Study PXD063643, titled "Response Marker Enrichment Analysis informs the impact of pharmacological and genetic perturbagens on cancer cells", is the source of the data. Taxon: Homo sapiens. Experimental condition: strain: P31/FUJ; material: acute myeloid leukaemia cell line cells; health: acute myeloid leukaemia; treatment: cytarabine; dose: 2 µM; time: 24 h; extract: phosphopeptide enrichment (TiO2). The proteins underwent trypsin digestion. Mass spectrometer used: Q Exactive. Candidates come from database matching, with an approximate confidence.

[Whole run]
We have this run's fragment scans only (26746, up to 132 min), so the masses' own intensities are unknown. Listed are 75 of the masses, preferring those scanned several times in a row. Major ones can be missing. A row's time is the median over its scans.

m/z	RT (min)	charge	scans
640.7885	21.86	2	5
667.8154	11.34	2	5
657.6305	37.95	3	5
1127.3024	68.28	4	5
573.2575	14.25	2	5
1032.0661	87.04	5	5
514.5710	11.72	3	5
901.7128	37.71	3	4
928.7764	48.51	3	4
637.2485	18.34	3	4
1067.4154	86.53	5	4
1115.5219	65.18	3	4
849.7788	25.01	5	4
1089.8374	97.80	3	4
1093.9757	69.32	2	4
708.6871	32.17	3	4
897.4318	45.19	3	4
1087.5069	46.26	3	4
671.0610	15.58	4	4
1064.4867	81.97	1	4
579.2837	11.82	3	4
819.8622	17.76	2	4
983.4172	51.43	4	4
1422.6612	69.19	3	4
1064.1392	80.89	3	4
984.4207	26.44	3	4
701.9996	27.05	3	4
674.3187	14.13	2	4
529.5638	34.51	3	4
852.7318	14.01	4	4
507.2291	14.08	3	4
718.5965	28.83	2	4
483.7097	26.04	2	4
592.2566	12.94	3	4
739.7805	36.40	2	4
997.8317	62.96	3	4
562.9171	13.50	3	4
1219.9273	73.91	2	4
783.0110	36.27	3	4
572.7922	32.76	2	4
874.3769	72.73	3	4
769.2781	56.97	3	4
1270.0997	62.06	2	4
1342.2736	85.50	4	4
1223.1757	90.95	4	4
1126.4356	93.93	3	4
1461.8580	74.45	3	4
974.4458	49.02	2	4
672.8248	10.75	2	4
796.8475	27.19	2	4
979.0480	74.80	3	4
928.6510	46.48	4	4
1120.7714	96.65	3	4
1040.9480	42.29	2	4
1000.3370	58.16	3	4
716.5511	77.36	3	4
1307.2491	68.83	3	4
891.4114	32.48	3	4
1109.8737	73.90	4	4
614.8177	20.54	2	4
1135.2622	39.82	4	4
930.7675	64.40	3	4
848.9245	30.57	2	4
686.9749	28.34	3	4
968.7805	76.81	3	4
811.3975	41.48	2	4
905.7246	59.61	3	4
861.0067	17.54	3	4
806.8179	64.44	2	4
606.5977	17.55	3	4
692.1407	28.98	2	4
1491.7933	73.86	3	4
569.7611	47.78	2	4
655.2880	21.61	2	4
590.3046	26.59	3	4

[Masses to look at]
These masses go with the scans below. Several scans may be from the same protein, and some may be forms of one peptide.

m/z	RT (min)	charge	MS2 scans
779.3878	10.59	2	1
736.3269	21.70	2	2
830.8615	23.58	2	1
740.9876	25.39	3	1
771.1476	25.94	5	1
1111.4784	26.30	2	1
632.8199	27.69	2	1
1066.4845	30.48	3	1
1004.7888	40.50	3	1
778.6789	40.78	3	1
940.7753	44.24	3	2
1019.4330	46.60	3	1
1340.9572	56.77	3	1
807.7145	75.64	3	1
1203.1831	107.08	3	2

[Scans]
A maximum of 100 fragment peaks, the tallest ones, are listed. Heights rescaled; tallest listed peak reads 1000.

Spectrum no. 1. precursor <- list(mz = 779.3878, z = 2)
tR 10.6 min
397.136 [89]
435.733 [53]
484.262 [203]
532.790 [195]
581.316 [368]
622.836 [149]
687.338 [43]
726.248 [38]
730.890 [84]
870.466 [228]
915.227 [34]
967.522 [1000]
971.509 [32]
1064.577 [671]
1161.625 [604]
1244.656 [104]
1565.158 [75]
Peak assignments:
* 435.733 = y8^2+
* 484.262 = y9^2+
* 532.790 = y10^2+
* 581.316 = y11^2+
* 622.836 = y12-98^2+
* 870.466 = y8
* 967.522 = y9
* 1064.577 = y10
* 1161.625 = y11
* 1244.656 = y12-98
Rank 1: SKT(+79.97)PPPPPQTAQTK
Assignment confidence: 0.85
Alternative assignments: none found
From: Adenomatous polyposis coli protein (APC, P25054)

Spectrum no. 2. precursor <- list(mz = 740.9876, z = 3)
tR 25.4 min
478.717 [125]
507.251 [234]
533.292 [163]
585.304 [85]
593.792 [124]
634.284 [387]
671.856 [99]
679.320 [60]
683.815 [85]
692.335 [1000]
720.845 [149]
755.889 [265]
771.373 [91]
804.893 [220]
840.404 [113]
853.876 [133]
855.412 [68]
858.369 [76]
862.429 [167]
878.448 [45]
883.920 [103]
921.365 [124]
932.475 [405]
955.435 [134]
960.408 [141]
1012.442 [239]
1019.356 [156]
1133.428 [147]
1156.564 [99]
Peak assignments:
* 533.292 = y5
* 679.320 = y12^2+
* 720.845 = y13-98^2+
* 804.893 = y15-98^2+
* 840.404 = y16-98^2+
* 853.876 = y15^2+
* 862.429 = y8-98
* 883.920 = y17-98^2+
* 960.408 = y8
Rank 1: DGPSSAPAT(+79.97)PTKAPYS(+79.97)PTTSK
Assignment confidence: 0.85
Alternative assignments: none found
From: Deubiquitinating protein VCPIP1 (VCPIP1, Q96JH7)

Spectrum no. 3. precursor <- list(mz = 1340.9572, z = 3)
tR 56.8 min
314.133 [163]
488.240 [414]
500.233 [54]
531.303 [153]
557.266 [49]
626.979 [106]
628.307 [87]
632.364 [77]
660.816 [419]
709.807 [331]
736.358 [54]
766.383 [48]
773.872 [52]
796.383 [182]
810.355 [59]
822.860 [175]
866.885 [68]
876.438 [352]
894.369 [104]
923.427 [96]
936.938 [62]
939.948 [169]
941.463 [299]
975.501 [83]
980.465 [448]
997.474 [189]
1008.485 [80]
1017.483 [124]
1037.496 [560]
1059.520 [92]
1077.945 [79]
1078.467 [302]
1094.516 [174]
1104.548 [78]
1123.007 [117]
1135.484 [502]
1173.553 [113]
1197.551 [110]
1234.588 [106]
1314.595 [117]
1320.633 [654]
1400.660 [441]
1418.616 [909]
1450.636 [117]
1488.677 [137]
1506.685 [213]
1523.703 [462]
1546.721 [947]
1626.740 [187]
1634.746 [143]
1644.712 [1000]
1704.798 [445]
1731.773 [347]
Peak assignments:
* 314.133 = internal-SPE
* 488.240 = y4
* 500.233 = b4
* 557.266 = y5-98
* 628.307 = y6-98
* 660.816 = y13-98^2+
* 709.807 = y13^2+
* 773.872 = y15-98^2+
* 796.383 = y8-98
* 810.355 = b7-17
* 822.860 = y15^2+
* 866.885 = b17-17^2+
* 894.369 = y8
* 923.427 = b8-17
* 980.465 = b9-17
* 997.474 = b9
* 1008.485 = b20-17^2+
* 1037.496 = y11-98
* 1078.467 = y10
* 1094.516 = b10
* 1135.484 = y11
* 1173.553 = b11-18
* 1320.633 = y13-98
* 1418.616 = y13
* 1506.685 = b15-17
* 1523.703 = b15
* 1546.721 = y15-98
* 1644.712 = y15
* 1704.798 = y17-98
* 1731.773 = b17-18
Rank 1: QSHFPETLGPPSASSPESPVLAASPEPWGPSPAAS(+79.97)PESR as its M+2 isotope
Assignment confidence: 0.90
Alternative assignments: none found
From: Chromosome alignment-maintaining phosphoprotein 1 (CHAMP1, Q96JM3)

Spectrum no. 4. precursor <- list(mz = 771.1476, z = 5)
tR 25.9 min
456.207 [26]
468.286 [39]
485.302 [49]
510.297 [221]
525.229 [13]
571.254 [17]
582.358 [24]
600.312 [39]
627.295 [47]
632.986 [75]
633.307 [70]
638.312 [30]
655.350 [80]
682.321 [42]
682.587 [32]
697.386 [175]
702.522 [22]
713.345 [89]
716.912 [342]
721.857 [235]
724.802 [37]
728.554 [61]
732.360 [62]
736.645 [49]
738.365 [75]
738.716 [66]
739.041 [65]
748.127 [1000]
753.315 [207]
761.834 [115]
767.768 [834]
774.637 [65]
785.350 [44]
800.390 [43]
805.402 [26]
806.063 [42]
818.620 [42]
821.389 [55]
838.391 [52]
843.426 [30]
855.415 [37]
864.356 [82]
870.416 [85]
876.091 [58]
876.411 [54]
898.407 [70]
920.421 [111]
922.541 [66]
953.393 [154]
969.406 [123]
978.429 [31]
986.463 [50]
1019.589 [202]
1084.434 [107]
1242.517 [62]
Peak assignments:
* 456.207 = b4-18
* 468.286 = y4-17
* 485.302 = y4
* 510.297 = y9^2+
* 571.254 = b14^3+
* 697.386 = y6
* 716.912 = y13^2+
* 922.541 = y8
* 969.406 = b16-18^2+
* 1019.589 = y9
Rank 1: ESEKS(+79.97)LENETLNKEEDC(+57.02)HS(+79.97)PTSKPPKPDQPLK
Assignment confidence: 0.20
Alternative assignments: ES(+79.97)EKSLENETLNKEEDC(+57.02)HS(+79.97)PTSKPPKPDQPLK (0.15); ES(+79.97)EKS(+79.97)LENETLNKEEDC(+57.02)HSPTSKPPKPDQPLK (0.05); ESEKSLENET(+79.97)LNKEEDC(+57.02)HS(+79.97)PTSKPPKPDQPLK (0.05)
Localization is not certain.
From: Eukaryotic translation initiation factor 4B (EIF4B, P23588), if the peptide is right

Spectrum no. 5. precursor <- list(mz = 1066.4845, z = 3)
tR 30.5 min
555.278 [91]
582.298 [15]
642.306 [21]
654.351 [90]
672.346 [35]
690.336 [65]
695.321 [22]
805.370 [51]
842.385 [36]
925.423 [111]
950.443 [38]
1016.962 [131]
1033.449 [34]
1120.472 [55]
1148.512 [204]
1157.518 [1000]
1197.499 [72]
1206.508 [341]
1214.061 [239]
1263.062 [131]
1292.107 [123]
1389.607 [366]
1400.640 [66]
Peak assignments:
* 555.278 = b6-18
* 642.306 = internal-PASEEK
* 654.351 = b7-18
* 672.346 = b7
* 690.336 = y6
* 695.321 = y13^2+
* 805.370 = y7
* 1120.472 = y10
* 1157.518 = y22-98^2+
* 1197.499 = y22-18^2+
* 1206.508 = y22^2+
* 1214.061 = y23-98^2+
* 1263.062 = y23^2+
* 1292.107 = y25-98^2+
* 1389.607 = y13
Rank 1: VTVDTGVIPASEEKAET(+79.97)PTAAEDDNEGDKK as its M+1 isotope
Assignment confidence: 0.45
Alternative assignments: VTVDTGVIPAS(+79.97)EEKAETPTAAEDDNEGDKK as its M+1 isotope (0.15)
Localization is not certain.
From: Eukaryotic translation initiation factor 5B (EIF5B, O60841), if the peptide is right

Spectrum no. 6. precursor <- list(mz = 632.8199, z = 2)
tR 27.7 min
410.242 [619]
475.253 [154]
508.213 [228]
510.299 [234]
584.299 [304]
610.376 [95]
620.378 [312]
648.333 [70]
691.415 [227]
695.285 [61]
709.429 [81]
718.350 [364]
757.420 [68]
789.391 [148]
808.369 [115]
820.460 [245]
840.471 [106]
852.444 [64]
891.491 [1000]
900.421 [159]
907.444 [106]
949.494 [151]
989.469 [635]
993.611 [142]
Peak assignments:
* 410.242 = y4-98
* 508.213 = y4
* 510.299 = y10-98^2+
* 620.378 = y6-98
* 691.415 = y7-98
* 718.350 = y6
* 757.420 = b7
* 789.391 = y7
* 820.460 = y8-98
* 891.491 = y9-98
* 900.421 = y8-18
* 989.469 = y9
Rank 1: FKAEAPLPS(+79.97)PK
Assignment confidence: 0.99
Alternative assignments: none found
From: Neuroblast differentiation-associated protein AHNAK (AHNAK, Q09666)

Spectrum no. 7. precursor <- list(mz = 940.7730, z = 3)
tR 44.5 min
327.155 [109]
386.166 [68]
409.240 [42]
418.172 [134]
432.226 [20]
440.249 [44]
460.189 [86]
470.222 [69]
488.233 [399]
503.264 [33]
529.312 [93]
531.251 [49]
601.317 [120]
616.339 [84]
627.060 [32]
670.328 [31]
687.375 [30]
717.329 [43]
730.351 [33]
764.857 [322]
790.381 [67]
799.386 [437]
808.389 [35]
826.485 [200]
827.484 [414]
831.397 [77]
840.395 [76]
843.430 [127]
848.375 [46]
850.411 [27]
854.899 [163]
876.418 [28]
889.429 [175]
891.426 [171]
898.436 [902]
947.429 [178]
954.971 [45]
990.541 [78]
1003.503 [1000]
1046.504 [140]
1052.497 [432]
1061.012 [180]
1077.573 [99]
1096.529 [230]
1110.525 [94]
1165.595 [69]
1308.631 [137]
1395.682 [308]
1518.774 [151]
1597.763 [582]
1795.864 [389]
Peak assignments:
* 418.172 = b4
* 470.222 = y4-18
* 488.233 = y4
* 503.264 = a5
* 531.251 = b5
* 601.317 = y5
* 717.329 = b7
* 730.351 = y6
* 799.386 = y14-98^2+
* 831.397 = y7
* 848.375 = y14^2+
* 898.436 = y16-98^2+
* 947.429 = y16^2+
* 954.971 = y17-98^2+
* 1003.503 = y18-98^2+
* 1046.504 = y9
* 1052.497 = y18^2+
* 1061.012 = y19-98^2+
* 1096.529 = y20-98^2+
* 1597.763 = y14-98
* 1795.864 = y16-98
Rank 1: SAVC(+57.02)IADPLPTPS(+79.97)QEKSQTELPDEK
Assignment confidence: 0.80
Alternative assignments: SAVC(+57.02)IADPLPTPSQEKS(+79.97)QTELPDEK (0.15)
Localization is not certain.
From: Ribonucleases P/MRP protein subunit POP1 (POP1, Q99575)

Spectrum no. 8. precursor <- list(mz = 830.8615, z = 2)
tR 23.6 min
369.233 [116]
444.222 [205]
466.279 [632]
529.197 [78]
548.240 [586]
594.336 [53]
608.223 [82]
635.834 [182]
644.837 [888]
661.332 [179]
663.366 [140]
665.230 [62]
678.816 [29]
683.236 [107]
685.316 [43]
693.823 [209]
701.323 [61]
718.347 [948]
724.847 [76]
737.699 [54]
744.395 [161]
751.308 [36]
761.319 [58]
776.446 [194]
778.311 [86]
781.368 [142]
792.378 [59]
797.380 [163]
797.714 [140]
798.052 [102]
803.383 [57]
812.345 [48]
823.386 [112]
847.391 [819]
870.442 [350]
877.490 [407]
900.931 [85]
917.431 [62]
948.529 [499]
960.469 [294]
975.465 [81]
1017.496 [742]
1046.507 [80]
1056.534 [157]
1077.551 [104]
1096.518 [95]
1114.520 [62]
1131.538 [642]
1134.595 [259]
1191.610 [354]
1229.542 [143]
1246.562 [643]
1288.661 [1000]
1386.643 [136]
Peak assignments:
* 466.279 = y4
* 594.336 = y5
* 644.837 = y13-98^2+
* 663.366 = y6-98
* 685.316 = y13-17^2+
* 693.823 = y13^2+
* 724.847 = y14-98^2+
* 776.446 = y7-98
* 877.490 = y8-98
* 948.529 = y9-98
* 975.465 = y8
* 1046.507 = y9
* 1134.595 = y11-98
* 1191.610 = y12-98
* 1288.661 = y13-98
* 1386.643 = y13
Rank 1: GGC(+57.02)PGGEATLS(+79.97)QPPPR
Assignment confidence: 0.95
Alternative assignments: none found
From: Transcription factor BTF3 (BTF3, P20290)

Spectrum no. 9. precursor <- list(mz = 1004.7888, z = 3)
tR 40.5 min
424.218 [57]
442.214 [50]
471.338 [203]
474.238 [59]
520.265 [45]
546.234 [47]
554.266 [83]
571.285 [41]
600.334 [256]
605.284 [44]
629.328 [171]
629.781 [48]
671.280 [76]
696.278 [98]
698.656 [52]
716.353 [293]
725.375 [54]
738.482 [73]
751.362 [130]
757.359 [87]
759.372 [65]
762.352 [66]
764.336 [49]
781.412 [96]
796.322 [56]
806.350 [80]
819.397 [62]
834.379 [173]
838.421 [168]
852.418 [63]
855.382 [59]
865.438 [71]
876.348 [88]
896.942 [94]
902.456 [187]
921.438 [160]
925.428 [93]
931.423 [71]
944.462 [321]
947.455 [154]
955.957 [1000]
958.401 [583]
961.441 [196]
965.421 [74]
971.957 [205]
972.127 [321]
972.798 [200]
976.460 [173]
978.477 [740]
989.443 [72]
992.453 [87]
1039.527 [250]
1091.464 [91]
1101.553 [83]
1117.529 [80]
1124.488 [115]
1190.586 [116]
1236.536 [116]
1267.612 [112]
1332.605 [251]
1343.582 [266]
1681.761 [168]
Peak assignments:
* 520.265 = y10^2+
* 554.266 = b5
* 629.328 = y6
* 696.278 = b6-18
* 716.353 = y7
* 781.412 = y15-18^2+
* 838.421 = y17-18^2+
* 902.456 = y9
* 958.401 = b8
* 972.127 = parent-98^3+
* 1039.527 = y10
* 1124.488 = b10-98
* 1267.612 = y12
* 1332.605 = y26-98^2+
Rank 1: HISESC(+57.02)PFPS(+79.97)PGGQLAEVHSVSPEQGAK
Assignment confidence: 0.90
Alternative assignments: none found
From: Probable ATP-dependent RNA helicase DDX59 (DDX59, Q5T1V6)

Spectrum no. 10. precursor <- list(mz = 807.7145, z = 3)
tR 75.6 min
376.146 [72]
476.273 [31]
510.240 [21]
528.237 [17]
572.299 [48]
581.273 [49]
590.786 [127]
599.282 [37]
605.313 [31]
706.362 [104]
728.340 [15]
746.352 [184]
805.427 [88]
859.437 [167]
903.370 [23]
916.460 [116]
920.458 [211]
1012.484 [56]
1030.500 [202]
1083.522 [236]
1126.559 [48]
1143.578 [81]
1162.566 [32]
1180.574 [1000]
Peak assignments:
* 476.273 = y4
* 528.237 = b5-98
* 590.786 = y10^2+
* 599.282 = b6-98
* 605.313 = y5
* 706.362 = y6
* 746.352 = b7-98
* 805.427 = y7
* 859.437 = b8-98
* 916.460 = b9-98
* 920.458 = y8
* 1030.500 = y18^2+
* 1083.522 = y9
* 1143.578 = b11-98
* 1162.566 = y10-18
* 1180.574 = y10
Rank 1: S(+79.97)PPYTAFLGNLPYDVTEESIK
Assignment confidence: 0.55
Alternative assignments: SPPYT(+79.97)AFLGNLPYDVTEESIK (0.45)
Localization is not certain.
From: Eukaryotic translation initiation factor 4B (EIF4B, P23588)

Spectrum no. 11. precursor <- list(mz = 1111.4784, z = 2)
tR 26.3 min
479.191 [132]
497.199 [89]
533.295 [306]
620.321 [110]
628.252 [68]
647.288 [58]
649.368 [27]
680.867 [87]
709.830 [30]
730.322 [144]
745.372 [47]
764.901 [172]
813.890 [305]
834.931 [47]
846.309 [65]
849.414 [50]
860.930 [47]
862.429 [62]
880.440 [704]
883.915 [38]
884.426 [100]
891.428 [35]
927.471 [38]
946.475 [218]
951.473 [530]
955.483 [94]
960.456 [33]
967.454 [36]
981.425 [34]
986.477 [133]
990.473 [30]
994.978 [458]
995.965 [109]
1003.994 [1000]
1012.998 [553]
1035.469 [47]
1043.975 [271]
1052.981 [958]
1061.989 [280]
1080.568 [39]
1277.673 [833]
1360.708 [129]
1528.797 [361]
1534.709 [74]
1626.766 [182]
Peak assignments:
* 497.199 = b6-98
* 533.295 = y5
* 620.321 = y6
* 680.867 = y13-98^2+
* 764.901 = y15-98^2+
* 813.890 = y15^2+
* 846.309 = b9-98
* 849.414 = y16^2+
* 862.429 = y8-18
* 880.440 = y8
* 883.915 = y17-98^2+
* 951.473 = y9
* 1061.989 = parent-98^2+
* 1277.673 = y12
* 1360.708 = y13-98
* 1528.797 = y15-98
* 1626.766 = y15
Rank 1: DGPSS(+79.97)APAT(+79.97)PTKAPYSPTTSK as its M+1 isotope
Assignment confidence: 0.65
Alternative assignments: DGPS(+79.97)SAPAT(+79.97)PTKAPYSPTTSK as its M+1 isotope (0.25)
Localization is not certain.
From: Deubiquitinating protein VCPIP1 (VCPIP1, Q96JH7)

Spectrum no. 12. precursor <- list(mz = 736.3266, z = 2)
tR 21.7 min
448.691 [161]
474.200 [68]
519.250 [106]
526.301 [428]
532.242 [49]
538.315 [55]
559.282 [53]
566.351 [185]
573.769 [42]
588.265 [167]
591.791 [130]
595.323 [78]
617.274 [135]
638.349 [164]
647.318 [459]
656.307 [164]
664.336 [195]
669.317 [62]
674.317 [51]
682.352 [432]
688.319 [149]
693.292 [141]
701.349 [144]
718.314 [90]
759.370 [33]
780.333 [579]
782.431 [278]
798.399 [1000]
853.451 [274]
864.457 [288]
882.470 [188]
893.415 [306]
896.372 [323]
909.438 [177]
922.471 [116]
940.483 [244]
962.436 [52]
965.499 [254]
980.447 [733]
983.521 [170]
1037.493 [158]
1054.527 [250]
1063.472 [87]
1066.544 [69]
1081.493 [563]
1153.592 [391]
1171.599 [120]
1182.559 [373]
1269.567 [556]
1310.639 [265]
Peak assignments:
* 474.200 = b5-18
* 526.301 = y5
* 532.242 = y10-18^2+
* 595.323 = y6-98
* 674.317 = b7-18
* 682.352 = y7-98
* 693.292 = y6
* 780.333 = y7
* 882.470 = y9-98
* 893.415 = y8
* 962.436 = y9-18
* 980.447 = y9
* 983.521 = y10-98
* 1063.472 = y10-18
* 1081.493 = y10
* 1171.599 = y12-98
* 1182.559 = y11
* 1269.567 = y12
Rank 1: AMSTTSISS(+79.97)PQPGK
Assignment confidence: 0.98
Alternative assignments: none found
From: Drebrin-like protein (DBNL, Q9UJU6)

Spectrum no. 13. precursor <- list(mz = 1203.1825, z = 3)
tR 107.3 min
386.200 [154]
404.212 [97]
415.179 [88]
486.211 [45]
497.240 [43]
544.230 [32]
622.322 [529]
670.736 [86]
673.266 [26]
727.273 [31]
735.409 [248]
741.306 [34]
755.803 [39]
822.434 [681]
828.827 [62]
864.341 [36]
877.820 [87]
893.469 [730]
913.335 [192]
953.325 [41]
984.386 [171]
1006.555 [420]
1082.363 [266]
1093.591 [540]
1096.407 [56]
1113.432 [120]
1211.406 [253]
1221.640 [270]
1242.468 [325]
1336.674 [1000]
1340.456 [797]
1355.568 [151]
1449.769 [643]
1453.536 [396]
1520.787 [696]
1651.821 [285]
Peak assignments:
* 386.200 = y3-18
* 404.212 = y3
* 415.179 = internal-ELGD
* 622.322 = y5
* 735.409 = y6
* 741.306 = b8-98
* 822.434 = y7
* 893.469 = y8
* 953.325 = b9
* 984.386 = b10-98
* 1006.555 = y9
* 1082.363 = b10
* 1093.591 = y10
* 1113.432 = b11-98
* 1211.406 = b11
* 1221.640 = y11
* 1242.468 = b12-98
* 1336.674 = y12
* 1340.456 = b12
* 1355.568 = b13-98
* 1449.769 = y13
* 1453.536 = b13
* 1520.787 = y14
* 1651.821 = y15
Rank 1: ALGGEDS(+79.97)ENEEELGDEAMMALDQSLASLFAEQK
Assignment confidence: 0.99
Alternative assignments: none found
From: Myb-binding protein 1A (MYBBP1A, Q9BQG0)

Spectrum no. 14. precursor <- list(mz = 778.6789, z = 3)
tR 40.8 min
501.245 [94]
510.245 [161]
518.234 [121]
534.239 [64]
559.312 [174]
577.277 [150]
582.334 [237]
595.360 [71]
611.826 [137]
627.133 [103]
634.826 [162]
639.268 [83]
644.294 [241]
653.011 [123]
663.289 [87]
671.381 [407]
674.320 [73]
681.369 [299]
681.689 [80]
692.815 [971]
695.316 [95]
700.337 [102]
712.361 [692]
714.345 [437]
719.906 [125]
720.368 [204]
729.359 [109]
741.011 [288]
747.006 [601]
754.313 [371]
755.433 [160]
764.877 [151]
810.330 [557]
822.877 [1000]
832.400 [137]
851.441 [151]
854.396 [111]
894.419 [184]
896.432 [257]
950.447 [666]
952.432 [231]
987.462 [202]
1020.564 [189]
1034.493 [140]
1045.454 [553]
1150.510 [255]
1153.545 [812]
Peak assignments:
* 644.294 = y11^2+
* 692.815 = b12^2+
* 695.316 = internal-PYPHAE
* 822.877 = y14^2+
* 950.447 = y8
* 952.432 = y17^2+
* 1045.454 = y18^2+
* 1150.510 = y10
Rank 1: MLWGSDPYPHAEPQQATT(+79.97)PK
Assignment confidence: 0.65
Alternative assignments: MLWGSDPYPHAEPQQAT(+79.97)TPK (0.25)
Localization is not certain.
From: Protein PRRC2C (PRRC2C, Q9Y520)

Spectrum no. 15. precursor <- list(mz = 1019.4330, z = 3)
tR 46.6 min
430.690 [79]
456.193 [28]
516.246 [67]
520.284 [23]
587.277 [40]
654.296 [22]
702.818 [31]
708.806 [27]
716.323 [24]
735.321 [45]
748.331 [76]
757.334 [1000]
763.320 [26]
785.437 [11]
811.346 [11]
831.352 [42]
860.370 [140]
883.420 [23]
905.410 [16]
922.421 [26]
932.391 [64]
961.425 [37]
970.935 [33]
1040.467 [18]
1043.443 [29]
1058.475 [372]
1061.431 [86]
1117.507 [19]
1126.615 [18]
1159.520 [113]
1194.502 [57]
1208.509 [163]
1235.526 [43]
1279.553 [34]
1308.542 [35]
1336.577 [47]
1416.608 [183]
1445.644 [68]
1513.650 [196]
Peak assignments:
* 430.690 = y7^2+
* 456.193 = internal-PPC(+57.02)T
* 708.806 = y12^2+
* 748.331 = y13-18^2+
* 757.334 = y13^2+
* 763.320 = y6
* 860.370 = y7
* 905.410 = b9-18
* 961.425 = y8
* 1040.467 = y9-18
* 1058.475 = y9
* 1159.520 = y10
* 1235.526 = b12-98
* 1416.608 = y12
* 1445.644 = b14-98
* 1513.650 = y13
Rank 1: YSLADQTSGDQS(+79.97)PLPPC(+57.02)TPTPPC(+57.02)AEMR
Assignment confidence: 0.50
Alternative assignments: YS(+79.97)LADQTSGDQSPLPPC(+57.02)TPTPPC(+57.02)AEMR (0.15); YSLADQTS(+79.97)GDQSPLPPC(+57.02)TPTPPC(+57.02)AEMR (0.15); YSLADQT(+79.97)SGDQSPLPPC(+57.02)TPTPPC(+57.02)AEMR (0.10)
Localization is not certain.
From: Tyrosine-protein phosphatase non-receptor type 11 (PTPN11, Q06124)

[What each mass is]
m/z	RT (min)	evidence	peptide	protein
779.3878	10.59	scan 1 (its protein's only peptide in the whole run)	SKT(+79.97)PPPPPQTAQTK	APC (rests on one peptide)
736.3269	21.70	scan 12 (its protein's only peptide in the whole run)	AMSTTSISS(+79.97)PQPGK	DBNL (rests on one peptide)
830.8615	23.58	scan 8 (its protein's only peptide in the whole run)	GGC(+57.02)PGGEATLS(+79.97)QPPPR	BTF3 (rests on one peptide)
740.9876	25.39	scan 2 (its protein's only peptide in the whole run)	DGPSSAPAT(+79.97)PTKAPYS(+79.97)PTTSK	VCPIP1 (rests on one peptide)
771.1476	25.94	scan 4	ESEKS(+79.97)LENETLNKEEDC(+57.02)HS(+79.97)PTSKPPKPDQPLK (only a guess)	EIF4B, if the peptide is right
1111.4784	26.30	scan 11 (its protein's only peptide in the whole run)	DGPSS(+79.97)APAT(+79.97)PTKAPYSPTTSK as its M+1 isotope (site uncertain)	VCPIP1 (rests on one peptide)
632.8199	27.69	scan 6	FKAEAPLPS(+79.97)PK	AHNAK
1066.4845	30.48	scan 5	VTVDTGVIPASEEKAET(+79.97)PTAAEDDNEGDKK as its M+1 isotope (only a guess)	EIF5B, if the peptide is right
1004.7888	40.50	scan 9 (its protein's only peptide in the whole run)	HISESC(+57.02)PFPS(+79.97)PGGQLAEVHSVSPEQGAK	DDX59 (rests on one peptide)
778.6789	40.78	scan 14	MLWGSDPYPHAEPQQATT(+79.97)PK (site uncertain)	PRRC2C
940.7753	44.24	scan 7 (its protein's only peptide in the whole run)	SAVC(+57.02)IADPLPTPS(+79.97)QEKSQTELPDEK (site uncertain)	POP1 (rests on one peptide)
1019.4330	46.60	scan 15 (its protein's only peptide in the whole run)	YSLADQTSGDQS(+79.97)PLPPC(+57.02)TPTPPC(+57.02)AEMR (site uncertain)	PTPN11 (rests on one peptide)
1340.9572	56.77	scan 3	QSHFPETLGPPSASSPESPVLAASPEPWGPSPAAS(+79.97)PESR as its M+2 isotope	CHAMP1
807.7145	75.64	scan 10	S(+79.97)PPYTAFLGNLPYDVTEESIK (site uncertain)	EIF4B
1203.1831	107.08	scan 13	ALGGEDS(+79.97)ENEEELGDEAMMALDQSLASLFAEQK	MYBBP1A